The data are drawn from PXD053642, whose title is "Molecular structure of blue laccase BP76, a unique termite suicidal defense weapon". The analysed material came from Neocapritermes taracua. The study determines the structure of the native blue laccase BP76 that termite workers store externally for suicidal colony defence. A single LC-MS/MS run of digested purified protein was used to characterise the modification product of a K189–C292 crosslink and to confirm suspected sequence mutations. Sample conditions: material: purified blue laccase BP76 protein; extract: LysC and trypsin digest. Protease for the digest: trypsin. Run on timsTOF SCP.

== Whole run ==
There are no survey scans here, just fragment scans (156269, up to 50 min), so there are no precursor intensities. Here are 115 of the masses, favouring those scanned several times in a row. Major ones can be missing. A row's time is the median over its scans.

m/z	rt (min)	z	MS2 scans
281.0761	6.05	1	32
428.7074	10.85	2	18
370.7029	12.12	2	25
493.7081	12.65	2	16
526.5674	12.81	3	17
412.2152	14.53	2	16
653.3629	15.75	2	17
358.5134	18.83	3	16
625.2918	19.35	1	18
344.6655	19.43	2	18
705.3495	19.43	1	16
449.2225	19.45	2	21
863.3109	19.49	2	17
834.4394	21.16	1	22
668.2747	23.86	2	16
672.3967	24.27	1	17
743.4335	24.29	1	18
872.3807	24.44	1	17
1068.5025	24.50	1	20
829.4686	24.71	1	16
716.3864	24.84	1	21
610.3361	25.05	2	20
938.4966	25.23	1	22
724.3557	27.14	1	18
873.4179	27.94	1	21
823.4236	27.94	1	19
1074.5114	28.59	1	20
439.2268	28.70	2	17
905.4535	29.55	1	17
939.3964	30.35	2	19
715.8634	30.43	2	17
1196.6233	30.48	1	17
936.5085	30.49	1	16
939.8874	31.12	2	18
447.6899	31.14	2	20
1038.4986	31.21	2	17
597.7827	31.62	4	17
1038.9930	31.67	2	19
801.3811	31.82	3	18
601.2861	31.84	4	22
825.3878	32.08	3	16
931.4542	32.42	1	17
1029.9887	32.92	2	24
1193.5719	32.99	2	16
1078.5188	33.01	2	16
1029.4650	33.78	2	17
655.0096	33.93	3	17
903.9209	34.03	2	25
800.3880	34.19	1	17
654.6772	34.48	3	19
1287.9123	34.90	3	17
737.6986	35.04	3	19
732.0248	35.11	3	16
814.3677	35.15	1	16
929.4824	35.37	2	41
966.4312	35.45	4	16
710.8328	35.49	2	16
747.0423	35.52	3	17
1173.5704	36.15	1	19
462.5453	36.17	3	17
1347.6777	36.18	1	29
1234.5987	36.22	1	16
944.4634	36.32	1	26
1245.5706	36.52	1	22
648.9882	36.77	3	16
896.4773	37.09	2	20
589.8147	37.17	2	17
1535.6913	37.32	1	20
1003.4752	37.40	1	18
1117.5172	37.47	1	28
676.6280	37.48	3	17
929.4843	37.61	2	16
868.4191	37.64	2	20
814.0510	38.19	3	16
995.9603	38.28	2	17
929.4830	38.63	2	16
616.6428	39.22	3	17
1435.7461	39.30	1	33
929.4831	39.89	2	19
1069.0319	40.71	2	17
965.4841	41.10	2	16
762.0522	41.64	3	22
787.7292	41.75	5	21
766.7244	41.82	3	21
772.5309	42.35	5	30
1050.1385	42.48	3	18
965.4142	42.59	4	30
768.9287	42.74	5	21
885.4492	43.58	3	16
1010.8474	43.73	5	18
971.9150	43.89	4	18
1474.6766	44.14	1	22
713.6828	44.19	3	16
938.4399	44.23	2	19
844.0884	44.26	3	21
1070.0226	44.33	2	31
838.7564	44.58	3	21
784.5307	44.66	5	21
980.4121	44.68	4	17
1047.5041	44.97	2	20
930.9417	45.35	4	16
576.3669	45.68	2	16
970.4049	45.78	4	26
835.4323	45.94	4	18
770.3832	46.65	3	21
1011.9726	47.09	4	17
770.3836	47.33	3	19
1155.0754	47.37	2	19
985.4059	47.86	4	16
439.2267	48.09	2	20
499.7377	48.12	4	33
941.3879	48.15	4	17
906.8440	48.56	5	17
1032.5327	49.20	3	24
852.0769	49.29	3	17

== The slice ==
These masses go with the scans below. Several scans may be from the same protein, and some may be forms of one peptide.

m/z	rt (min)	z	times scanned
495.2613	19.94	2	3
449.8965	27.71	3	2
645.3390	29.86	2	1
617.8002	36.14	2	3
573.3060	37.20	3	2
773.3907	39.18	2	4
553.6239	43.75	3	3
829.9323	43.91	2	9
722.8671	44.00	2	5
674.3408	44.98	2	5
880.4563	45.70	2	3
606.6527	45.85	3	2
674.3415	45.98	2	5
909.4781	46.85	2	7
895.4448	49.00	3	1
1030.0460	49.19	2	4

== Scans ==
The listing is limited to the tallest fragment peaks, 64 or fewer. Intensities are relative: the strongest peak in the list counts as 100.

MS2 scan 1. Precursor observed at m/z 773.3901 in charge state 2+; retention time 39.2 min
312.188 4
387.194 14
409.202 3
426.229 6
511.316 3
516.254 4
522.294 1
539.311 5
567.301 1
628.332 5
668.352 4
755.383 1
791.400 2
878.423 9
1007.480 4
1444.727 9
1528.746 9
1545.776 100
Matched peaks: 387.194 [y3 +PDR], 628.332 [y5 +LQ], 791.400 [y6 +Y], 878.423 [y7 +S], 1444.727 [y12], 312.188 [b3 +TPL], 426.229 [b4 +N], 539.311 [b5 +L], 668.352 [b6 +E], 755.383 [b7 +S], 409.202 [b4-NH3], 511.316 [a5], 1545.776 [precursor]
Best match: TPLNLESYLQPDR [99%]
Source protein: Laccase BP76 (A0A0S3AND7, Neocapritermes taracua)

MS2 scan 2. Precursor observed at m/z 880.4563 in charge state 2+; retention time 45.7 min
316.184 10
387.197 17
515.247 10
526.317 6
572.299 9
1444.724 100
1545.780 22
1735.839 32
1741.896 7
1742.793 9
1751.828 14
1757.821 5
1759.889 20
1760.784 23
Compared with scan 1, the neutral mass is about 214.13 Da heavier. Recurring here: that scan's y3 and y12. Moved by the same mass: that scan's b3 to 526.317 (b5 here).
Matched peaks: 387.197 [y3 +PDR], 515.247 [y4 +Q], 1444.724 [y12], 1545.780 [y13 +T], 316.184 [b3 +TLT], 526.317 [b5 +PL]
Best match: TLTPLNLESYLQPDR [90%]
Source protein: Laccase BP76 (A0A0S3AND7, Neocapritermes taracua)

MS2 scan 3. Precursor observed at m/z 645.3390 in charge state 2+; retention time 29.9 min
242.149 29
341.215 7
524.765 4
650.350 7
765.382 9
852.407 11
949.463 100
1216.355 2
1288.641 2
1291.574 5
Matched peaks: 852.407 [y9], 949.463 [y10 +P], 341.215 [b3 +VIQ], 242.149 [int(IQ)]
Best match: VIQPTSGMIGSLS [60%]; something else [40%]
Source protein: Desmoglein-1 (DSG1, Q02413, Homo sapiens), a common contaminant, if the peptide is right

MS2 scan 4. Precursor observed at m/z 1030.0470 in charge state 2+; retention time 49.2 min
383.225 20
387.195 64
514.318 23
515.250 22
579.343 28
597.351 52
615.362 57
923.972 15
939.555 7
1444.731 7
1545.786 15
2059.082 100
Against scan 2, the neutral mass is about 299.18 Da heavier. Recurring here: that scan's y3, y4, y12 and y13. Shifted by that mass: that scan's b3 to 615.362 (b6 here).
Matched peaks: 387.195 [y3 +PDR], 515.250 [y4 +Q], 1444.731 [y12], 1545.786 [y13 +T], 923.972 [y16(2+) +STL], 514.318 [b5], 615.362 [b6 +T], 939.555 [b9 +PLN], 383.225 [b4-H2O], 597.351 [b6-H2O], 2059.082 [precursor]
Best match: LVSTLTPLNLESYLQPDR [90%]
Source protein: Laccase BP76 (A0A0S3AND7, Neocapritermes taracua)

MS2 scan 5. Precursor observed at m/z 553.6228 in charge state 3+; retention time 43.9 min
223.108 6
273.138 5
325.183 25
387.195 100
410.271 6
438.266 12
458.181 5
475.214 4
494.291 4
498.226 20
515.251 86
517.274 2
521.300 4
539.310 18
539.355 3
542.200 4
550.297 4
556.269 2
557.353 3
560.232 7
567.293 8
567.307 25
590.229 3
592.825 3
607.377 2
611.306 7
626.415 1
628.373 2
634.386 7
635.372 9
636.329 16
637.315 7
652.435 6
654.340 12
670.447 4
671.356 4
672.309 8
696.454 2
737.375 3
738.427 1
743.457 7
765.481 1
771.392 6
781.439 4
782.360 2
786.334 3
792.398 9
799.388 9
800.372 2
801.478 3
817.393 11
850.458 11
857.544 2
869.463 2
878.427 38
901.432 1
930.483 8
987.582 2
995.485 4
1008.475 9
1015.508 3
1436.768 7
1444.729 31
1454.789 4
Compared with scan 2, the neutral mass is about 101.05 Da lighter. Recurring here: that scan's y3, y4 and y12.
Matched peaks: 387.195 [y3 +PDR], 515.251 [y4 +Q], 878.427 [y7 +SYL], 1444.729 [y12], 539.310 [b5], 781.439 [b7 +LE], 498.226 [y4-NH3], 611.306 [y5-NH3], 521.300 [b5-H2O], 634.386 [b6-H2O], 635.372 [b6-NH3], 850.458 [b8-H2O], 325.183 [int(PLN)], 438.266 [int(PLNL)], 567.307 [int(PLNLE)], 654.340 [int(PLNLES)]
Best match: LTPLNLESYLQPDR [90%]
Source protein: Laccase BP76 (A0A0S3AND7, Neocapritermes taracua)

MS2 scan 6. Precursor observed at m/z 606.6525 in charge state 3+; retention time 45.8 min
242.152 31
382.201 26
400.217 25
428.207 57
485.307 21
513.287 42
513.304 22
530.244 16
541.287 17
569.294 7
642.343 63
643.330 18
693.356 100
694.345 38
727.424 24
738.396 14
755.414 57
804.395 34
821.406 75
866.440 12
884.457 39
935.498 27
Matched peaks: 693.356 [y6], 821.406 [y7 +Q], 738.396 [y13(2+)], 400.217 [b4], 513.304 [b5 +L], 642.343 [b6 +E], 755.414 [b7 +I], 884.457 [b8 +E], 804.395 [y7-NH3], 382.201 [b4-H2O], 485.307 [a5]
Best match: TLQGLEIELQSQLSMK [70%]; TIQGLEIELQSQLSMK [20%]

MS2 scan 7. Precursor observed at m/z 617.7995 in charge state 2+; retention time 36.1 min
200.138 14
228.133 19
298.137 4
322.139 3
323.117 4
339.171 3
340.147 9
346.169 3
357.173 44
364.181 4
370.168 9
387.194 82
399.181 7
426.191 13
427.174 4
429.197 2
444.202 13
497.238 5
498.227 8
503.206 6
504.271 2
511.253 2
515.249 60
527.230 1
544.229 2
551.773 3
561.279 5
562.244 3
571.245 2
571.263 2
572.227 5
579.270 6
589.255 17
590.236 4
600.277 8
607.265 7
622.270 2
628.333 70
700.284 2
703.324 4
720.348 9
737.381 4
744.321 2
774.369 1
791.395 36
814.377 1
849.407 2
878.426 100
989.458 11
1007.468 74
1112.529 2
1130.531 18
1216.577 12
Against scan 1, the neutral mass is about 311.18 Da lighter. Shared peaks include scan 1's y3, y5, y6 and y7. Shifted by that mass: scan 1's b5 to 228.133 (b2 here), b6 to 357.173 (b3 here), b7 to 444.202 (b4 here).
Matched peaks: 387.194 [y3 +PDR], 515.249 [y4 +Q], 628.333 [y5 +L], 791.395 [y6 +Y], 878.426 [y7 +S], 1007.468 [y8 +E], 228.133 [b2 +NL], 357.173 [b3 +E], 444.202 [b4 +S], 607.265 [b5 +Y], 720.348 [b6 +L], 370.168 [y3-NH3], 497.238 [y4-H2O], 498.227 [y4-NH3], 774.369 [y6-NH3], 989.458 [y8-H2O], 551.773 [y9-H2O(2+)], 340.147 [b3-NH3], 426.191 [b4-H2O], 427.174 [b4-NH3], 589.255 [b5-H2O], 590.236 [b5-NH3], 703.324 [b6-NH3], 200.138 [a2], 579.270 [a5], 346.169 [int(SYL-H2O)], 364.181 [int(SYL)]
Best match: NLESYLQPDR [99%]
Source protein: Laccase BP76 (A0A0S3AND7, Neocapritermes taracua)

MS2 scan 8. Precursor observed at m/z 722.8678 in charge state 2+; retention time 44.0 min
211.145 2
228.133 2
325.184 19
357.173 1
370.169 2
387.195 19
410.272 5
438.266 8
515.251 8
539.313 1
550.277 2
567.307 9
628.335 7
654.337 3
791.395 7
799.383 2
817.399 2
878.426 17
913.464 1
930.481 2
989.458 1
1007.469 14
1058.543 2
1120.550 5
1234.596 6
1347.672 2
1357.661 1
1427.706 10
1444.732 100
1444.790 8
Relative to scan 1, this peptide measures about 101.04 Da lighter. Shared peaks include scan 1's y3, y5, y6 and y7. Shifted by that mass: scan 1's b4 to 325.184 (b3 here), b5 to 438.266 (b4 here), b6 to 567.307 (b5 here), b7 to 654.337 (b6 here).
Matched peaks: 387.195 [y3 +PDR], 515.251 [y4 +Q], 628.335 [y5 +L], 791.395 [y6 +Y], 878.426 [y7 +S], 1007.469 [y8 +E], 1120.550 [y9 +L], 1234.596 [y10 +N], 1347.672 [y11 +L], 325.184 [b3 +PLN], 438.266 [b4 +L], 567.307 [b5 +E], 654.337 [b6 +S], 817.399 [b7 +Y], 930.481 [b8 +L], 1058.543 [b9 +Q], 370.169 [y3-NH3], 989.458 [y8-H2O], 550.277 [b5-NH3], 799.383 [b7-H2O], 913.464 [b8-NH3], 410.272 [a4], 539.313 [a5], 1444.732 [precursor], 228.133 [int(LN)], 357.173 [int(NLE)]
Best match: PLNLESYLQPDR [99%]
Source protein: Laccase BP76 (A0A0S3AND7, Neocapritermes taracua)

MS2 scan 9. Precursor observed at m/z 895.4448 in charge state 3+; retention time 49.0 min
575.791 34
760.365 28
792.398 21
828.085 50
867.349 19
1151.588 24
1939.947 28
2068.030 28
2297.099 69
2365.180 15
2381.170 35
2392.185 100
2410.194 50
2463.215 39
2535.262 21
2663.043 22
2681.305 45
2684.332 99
Matched peaks: 2068.030 [y20], 2410.194 [b23], 2535.262 [y24-NH3], 2392.185 [b23-H2O]
Best match: MSIHFSSPVFTSRSAAFSGRGAQVR selected as M+1 [50%]; something else [50%]

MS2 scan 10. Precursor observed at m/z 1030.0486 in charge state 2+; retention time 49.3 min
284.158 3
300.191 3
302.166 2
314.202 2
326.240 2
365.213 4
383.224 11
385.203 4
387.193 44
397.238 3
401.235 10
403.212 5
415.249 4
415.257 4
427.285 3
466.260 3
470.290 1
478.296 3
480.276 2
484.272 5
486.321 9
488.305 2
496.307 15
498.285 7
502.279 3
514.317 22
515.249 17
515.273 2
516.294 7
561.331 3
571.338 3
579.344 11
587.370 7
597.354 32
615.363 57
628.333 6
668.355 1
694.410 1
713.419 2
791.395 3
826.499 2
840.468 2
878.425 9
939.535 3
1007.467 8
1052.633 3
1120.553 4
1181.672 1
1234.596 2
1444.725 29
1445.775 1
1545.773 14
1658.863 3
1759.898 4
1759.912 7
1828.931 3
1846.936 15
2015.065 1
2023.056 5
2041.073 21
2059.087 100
The same precursor as scan 4 and at about the same time. The peaks in common include scan 4's b5, b6, b9, y3, y4, y12 and y13.
Matched peaks: 387.193 [y3 +PDR], 515.249 [y4 +Q], 628.333 [y5 +L], 791.395 [y6 +Y], 878.425 [y7 +S], 1007.467 [y8 +E], 1120.553 [y9 +L], 1234.596 [y10 +N], 1444.725 [y12 +PL], 1545.773 [y13 +T], 1658.863 [y14 +L], 1759.912 [y15 +T], 1846.936 [y16 +S], 300.191 [b3 +LVS], 401.235 [b4 +T], 514.317 [b5 +L], 615.363 [b6 +T], 939.535 [b9 +PLN], 1052.633 [b10 +L], 1181.672 [b11 +E], 1828.931 [y16-H2O], 383.224 [b4-H2O], 496.307 [b5-H2O], 597.354 [b6-H2O], 694.410 [b7-H2O], 486.321 [a5], 587.370 [a6], 2059.087 [precursor], 284.158 [int(STL-H2O)], 302.166 [int(STL)], 403.212 [int(STLT)]
Best match: LVSTLTPLNLESYLQPDR [99%]
Source protein: Laccase BP76 (A0A0S3AND7, Neocapritermes taracua)

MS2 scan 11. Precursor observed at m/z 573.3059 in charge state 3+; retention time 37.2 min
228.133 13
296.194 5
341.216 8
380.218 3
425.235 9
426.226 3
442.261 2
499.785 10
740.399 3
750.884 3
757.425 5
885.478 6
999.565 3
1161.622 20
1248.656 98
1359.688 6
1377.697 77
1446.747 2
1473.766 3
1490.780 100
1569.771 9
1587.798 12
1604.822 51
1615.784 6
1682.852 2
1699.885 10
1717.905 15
Matched peaks: 757.425 [y6], 885.478 [y7 +Q], 499.785 [y8(2+) +L], 1161.622 [y9 +Y], 1248.656 [y10 +S], 1377.697 [y11 +E], 1490.780 [y12 +L], 1604.822 [y13 +N], 228.133 [b2 +LN], 341.216 [b3 +L], 740.399 [y6-NH3], 1359.688 [y11-H2O], 1473.766 [y12-NH3], 1587.798 [y13-NH3], 1717.905 [precursor]
Best match: LNLESYLQPDRITR [99%]
Source protein: Laccase BP76 (A0A0S3AND7, Neocapritermes taracua)

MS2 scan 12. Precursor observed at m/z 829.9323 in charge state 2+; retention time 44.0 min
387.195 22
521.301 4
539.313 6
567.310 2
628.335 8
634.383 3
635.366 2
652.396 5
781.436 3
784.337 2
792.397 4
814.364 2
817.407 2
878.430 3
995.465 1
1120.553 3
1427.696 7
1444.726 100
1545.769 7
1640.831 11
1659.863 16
The same neutral mass as scan 5, in a different charge state and at about the same time. Shared peaks include that scan's b5, b7, y3, y7 and y12.
Matched peaks: 387.195 [y3 +PDR], 628.335 [y5 +LQ], 878.430 [y7 +SY], 1120.553 [y9 +LE], 1444.726 [y12 +PLN], 1545.769 [y13 +T], 539.313 [b5], 652.396 [b6 +L], 781.436 [b7 +E], 1427.696 [y12-NH3], 521.301 [b5-H2O], 634.383 [b6-H2O], 635.366 [b6-NH3], 567.310 [int(PLNLE)]
Best match: LTPLNLESYLQPDR [99%]
Source protein: Laccase BP76 (A0A0S3AND7, Neocapritermes taracua)

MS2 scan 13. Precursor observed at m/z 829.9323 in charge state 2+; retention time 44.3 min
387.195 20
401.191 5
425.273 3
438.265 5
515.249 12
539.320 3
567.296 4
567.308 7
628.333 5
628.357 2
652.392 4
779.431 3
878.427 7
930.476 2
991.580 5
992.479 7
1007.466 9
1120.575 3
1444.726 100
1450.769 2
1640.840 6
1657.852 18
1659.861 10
Same precursor as scan 12 and at about the same time. Shared peaks include scan 12's b5, b6, y3, y5, y7, y9 and y12.
Matched peaks: 387.195 [y3 +PDR], 515.249 [y4 +Q], 628.333 [y5 +L], 878.427 [y7 +SY], 1007.466 [y8 +E], 1120.575 [y9 +L], 1444.726 [y12 +PLN], 425.273 [b4], 539.320 [b5 +N], 652.392 [b6 +L], 438.265 [int(PLNL)], 567.308 [int(PLNLE)]
Best match: LTPLNLESYLQPDR [99%]
Source protein: Laccase BP76 (A0A0S3AND7, Neocapritermes taracua)

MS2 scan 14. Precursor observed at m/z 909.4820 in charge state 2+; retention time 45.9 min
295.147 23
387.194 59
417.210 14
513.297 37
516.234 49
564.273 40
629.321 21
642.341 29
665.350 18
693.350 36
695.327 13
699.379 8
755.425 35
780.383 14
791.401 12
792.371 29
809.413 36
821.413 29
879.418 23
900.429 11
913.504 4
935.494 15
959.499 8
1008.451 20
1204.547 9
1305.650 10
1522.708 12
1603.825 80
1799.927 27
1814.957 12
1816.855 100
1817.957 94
Matched peaks: 693.350 [y6], 821.413 [y7 +Q], 1603.825 [y14], 513.297 [b5], 642.341 [b6 +E], 755.425 [b7 +I], 1817.957 [precursor]
Best match: TLQGLEIELQSQLSMK [70%]; TIQGLEIELQSQLSMK [20%]

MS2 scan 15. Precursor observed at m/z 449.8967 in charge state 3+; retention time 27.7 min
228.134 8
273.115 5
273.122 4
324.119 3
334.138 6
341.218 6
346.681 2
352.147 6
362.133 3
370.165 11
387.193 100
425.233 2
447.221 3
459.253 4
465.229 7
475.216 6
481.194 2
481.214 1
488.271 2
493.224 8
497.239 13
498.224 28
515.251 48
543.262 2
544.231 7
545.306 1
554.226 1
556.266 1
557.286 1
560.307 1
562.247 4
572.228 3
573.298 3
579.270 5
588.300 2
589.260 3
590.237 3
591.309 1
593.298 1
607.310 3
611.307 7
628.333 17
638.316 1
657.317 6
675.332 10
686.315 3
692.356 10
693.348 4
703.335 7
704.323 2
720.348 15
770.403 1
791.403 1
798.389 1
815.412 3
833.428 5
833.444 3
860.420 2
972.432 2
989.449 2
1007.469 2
Compared with scan 8, the neutral mass is about 97.05 Da lighter. The peaks in common include scan 8's y3, y4, y5, y6 and y8. Shifted by that mass: that scan's b3 to 228.134 (b2 here), b4 to 341.218 (b3 here), b6 to 557.286 (b5 here), b7 to 720.348 (b6 here), b8 to 833.444 (b7 here).
Matched peaks: 387.193 [y3 +PDR], 515.251 [y4 +Q], 628.333 [y5 +L], 791.403 [y6 +Y], 1007.469 [y8 +ES], 228.134 [b2 +LN], 341.218 [b3 +L], 557.286 [b5 +ES], 720.348 [b6 +Y], 833.444 [b7 +L], 273.122 [y2-NH3], 370.165 [y3-NH3], 497.239 [y4-H2O], 498.224 [y4-NH3], 611.307 [y5-NH3], 860.420 [y7-H2O], 989.449 [y8-H2O], 703.335 [b6-NH3], 815.412 [b7-H2O], 692.356 [a6], 493.224 [int(LESY)]
Best match: LNLESYLQPDR [99%]
Source protein: Laccase BP76 (A0A0S3AND7, Neocapritermes taracua)

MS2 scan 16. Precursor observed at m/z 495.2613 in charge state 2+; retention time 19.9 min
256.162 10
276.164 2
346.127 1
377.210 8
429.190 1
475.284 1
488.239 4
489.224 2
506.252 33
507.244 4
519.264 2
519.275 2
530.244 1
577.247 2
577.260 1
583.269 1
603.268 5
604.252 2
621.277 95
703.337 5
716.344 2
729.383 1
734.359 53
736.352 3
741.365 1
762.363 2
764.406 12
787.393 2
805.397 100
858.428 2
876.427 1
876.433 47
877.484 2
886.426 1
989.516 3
Matched peaks: 519.275 [y5], 734.359 [y8 +ASG], 805.397 [y9 +A], 876.433 [y10 +A], 256.162 [b3 +LAA], 716.344 [y8-H2O], 787.393 [y9-H2O], 858.428 [y10-H2O], 989.516 [precursor]
Best match: LAAASGEKGVS [80%]; something else [20%]
Source protein: Protease 1 (P15636, Achromobacter lyticus), a common contaminant, if the peptide is right

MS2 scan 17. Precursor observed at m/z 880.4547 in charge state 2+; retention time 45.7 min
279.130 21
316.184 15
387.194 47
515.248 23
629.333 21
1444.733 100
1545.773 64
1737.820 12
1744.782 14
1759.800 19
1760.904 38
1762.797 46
Same precursor as scan 2 and at about the same time. The peaks in common include scan 2's b3, y3, y4, y12 and y13.
Matched peaks: 387.194 [y3 +PDR], 515.248 [y4 +Q], 1444.733 [y12], 1545.773 [y13 +T], 316.184 [b3 +TLT]
Best match: TLTPLNLESYLQPDR [90%]
Source protein: Laccase BP76 (A0A0S3AND7, Neocapritermes taracua)

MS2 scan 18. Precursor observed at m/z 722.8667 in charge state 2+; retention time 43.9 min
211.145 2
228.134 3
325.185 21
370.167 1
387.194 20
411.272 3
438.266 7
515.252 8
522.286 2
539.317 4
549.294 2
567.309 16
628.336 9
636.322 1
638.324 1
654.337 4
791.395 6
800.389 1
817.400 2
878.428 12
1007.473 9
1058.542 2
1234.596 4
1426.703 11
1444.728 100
The same precursor as scan 8 and at about the same time. Shared peaks include that scan's b9, y3, y4, y5, y6, y7, y8 and y10.
Matched peaks: 387.194 [y3 +PDR], 515.252 [y4 +Q], 628.336 [y5 +L], 791.395 [y6 +Y], 878.428 [y7 +S], 1007.473 [y8 +E], 1234.596 [y10 +NL], 211.145 [b2 +PL], 325.185 [b3 +N], 438.266 [b4 +L], 567.309 [b5 +E], 654.337 [b6 +S], 817.400 [b7 +Y], 1058.542 [b9 +LQ], 370.167 [y3-NH3], 549.294 [b5-H2O], 636.322 [b6-H2O], 539.317 [a5], 1444.728 [precursor], 228.134 [int(LN)]
Best match: PLNLESYLQPDR [99%]
Source protein: Laccase BP76 (A0A0S3AND7, Neocapritermes taracua)

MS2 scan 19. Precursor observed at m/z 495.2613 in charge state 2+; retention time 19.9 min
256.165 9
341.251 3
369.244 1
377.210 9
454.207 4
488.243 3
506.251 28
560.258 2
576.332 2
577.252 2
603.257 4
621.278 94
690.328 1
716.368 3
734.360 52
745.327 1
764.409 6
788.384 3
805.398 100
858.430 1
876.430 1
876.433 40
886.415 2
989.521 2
Matched peaks: 734.360 [y8], 805.398 [y9 +A], 876.433 [y10 +A], 256.165 [b3 +LAA], 716.368 [y8-H2O], 788.384 [y9-NH3], 858.430 [y10-H2O], 989.521 [precursor]
Best match: LAAASGEKGVS [65%]; something else [35%]
Source protein: Protease 1 (P15636, Achromobacter lyticus), a common contaminant, if the peptide is right

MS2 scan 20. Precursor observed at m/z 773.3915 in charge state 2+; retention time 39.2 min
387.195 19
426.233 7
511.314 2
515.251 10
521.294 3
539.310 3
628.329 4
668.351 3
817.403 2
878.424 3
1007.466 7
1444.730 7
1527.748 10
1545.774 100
Same precursor as scan 1 and at about the same time. The peaks in common include scan 1's b4, b5, b6, y3, y5, y7 and y12.
Matched peaks: 387.195 [y3 +PDR], 515.251 [y4 +Q], 628.329 [y5 +L], 878.424 [y7 +SY], 1007.466 [y8 +E], 1444.730 [y12], 426.233 [b4], 539.310 [b5 +L], 668.351 [b6 +E], 521.294 [b5-H2O], 511.314 [a5], 1545.774 [precursor]
Best match: TPLNLESYLQPDR [99%]
Source protein: Laccase BP76 (A0A0S3AND7, Neocapritermes taracua)

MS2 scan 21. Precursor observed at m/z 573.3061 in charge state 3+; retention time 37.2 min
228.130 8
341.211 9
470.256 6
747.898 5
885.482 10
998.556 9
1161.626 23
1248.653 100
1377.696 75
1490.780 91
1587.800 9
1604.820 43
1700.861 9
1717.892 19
Same precursor as scan 11 and at about the same time. The peaks in common include scan 11's b2, b3, y7, y9, y10, y11, y12 and y13.
Matched peaks: 885.482 [y7], 998.556 [y8 +L], 1161.626 [y9 +Y], 1248.653 [y10 +S], 1377.696 [y11 +E], 1490.780 [y12 +L], 1604.820 [y13 +N], 228.130 [b2 +LN], 341.211 [b3 +L], 470.256 [b4 +E], 1587.800 [y13-NH3], 1717.892 [precursor]
Best match: LNLESYLQPDRITR [99%]
Source protein: Laccase BP76 (A0A0S3AND7, Neocapritermes taracua)

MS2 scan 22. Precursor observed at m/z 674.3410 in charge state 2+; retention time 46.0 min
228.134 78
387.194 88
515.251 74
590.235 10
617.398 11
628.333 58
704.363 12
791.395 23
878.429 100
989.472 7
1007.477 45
The same neutral mass as scan 15, in a different charge state, but 18 min later. Recurring here: scan 15's b2, y3, y4, y5 and y6.
Matched peaks: 387.194 [y3 +PDR], 515.251 [y4 +Q], 628.333 [y5 +L], 791.395 [y6 +Y], 878.429 [y7 +S], 228.134 [b2 +LN]
Best match: LNLESYLQPDR [99%]
Source protein: Laccase BP76 (A0A0S3AND7, Neocapritermes taracua)

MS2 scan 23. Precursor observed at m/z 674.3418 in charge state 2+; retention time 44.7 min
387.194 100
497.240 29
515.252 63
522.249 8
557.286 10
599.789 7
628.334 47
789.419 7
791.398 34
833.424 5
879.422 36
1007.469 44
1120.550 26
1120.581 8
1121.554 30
The same neutral mass as scan 15, in a different charge state, but 17 min later. The peaks in common include that scan's b5, b7, y3, y4, y5, y6 and y8.
Matched peaks: 387.194 [y3 +PDR], 515.252 [y4 +Q], 628.334 [y5 +L], 791.398 [y6 +Y], 1007.469 [y8 +ES], 1120.550 [y9 +L], 557.286 [b5], 833.424 [b7 +YL], 497.240 [y4-H2O], 1121.554 [y9 M+1]
Best match: LNLESYLQPDR [99%]
Source protein: Laccase BP76 (A0A0S3AND7, Neocapritermes taracua)

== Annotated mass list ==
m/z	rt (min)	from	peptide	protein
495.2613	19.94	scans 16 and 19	LAAASGEKGVS (uncertain)	Protease 1 (P15636) of Achromobacter lyticus, a contaminant, if the peptide is right
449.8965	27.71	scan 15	LNLESYLQPDR	Laccase BP76 (A0A0S3AND7)
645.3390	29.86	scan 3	VIQPTSGMIGSLS (uncertain)	DSG1 of Homo sapiens, a contaminant, if the peptide is right
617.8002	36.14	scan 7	NLESYLQPDR	Laccase BP76 (A0A0S3AND7)
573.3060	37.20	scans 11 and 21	LNLESYLQPDRITR	Laccase BP76 (A0A0S3AND7)
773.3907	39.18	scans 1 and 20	TPLNLESYLQPDR	Laccase BP76 (A0A0S3AND7)
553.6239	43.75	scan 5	LTPLNLESYLQPDR	Laccase BP76 (A0A0S3AND7)
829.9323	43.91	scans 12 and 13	LTPLNLESYLQPDR	Laccase BP76 (A0A0S3AND7)
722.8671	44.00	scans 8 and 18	PLNLESYLQPDR	Laccase BP76 (A0A0S3AND7)
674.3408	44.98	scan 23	LNLESYLQPDR	Laccase BP76 (A0A0S3AND7)
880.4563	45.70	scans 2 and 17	TLTPLNLESYLQPDR	Laccase BP76 (A0A0S3AND7)
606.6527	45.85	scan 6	TLQGLEIELQSQLSMK (I or L uncertain)	-
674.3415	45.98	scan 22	LNLESYLQPDR	Laccase BP76 (A0A0S3AND7)
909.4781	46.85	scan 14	TLQGLEIELQSQLSMK (I or L uncertain)	-
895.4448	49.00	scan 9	MSIHFSSPVFTSRSAAFSGRGAQVR selected as M+1 (only a guess)	-
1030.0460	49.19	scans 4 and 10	LVSTLTPLNLESYLQPDR	Laccase BP76 (A0A0S3AND7)

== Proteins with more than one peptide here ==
- Scans 1, 2, 4, 5, 7, 8, 10, 11, 12, 13, 15, 17, 18, 20, 21, 22 and 23: 8 peptides of Laccase BP76 (A0A0S3AND7, Neocapritermes taracua). These scans cover residues 16-36 of its 657 residues.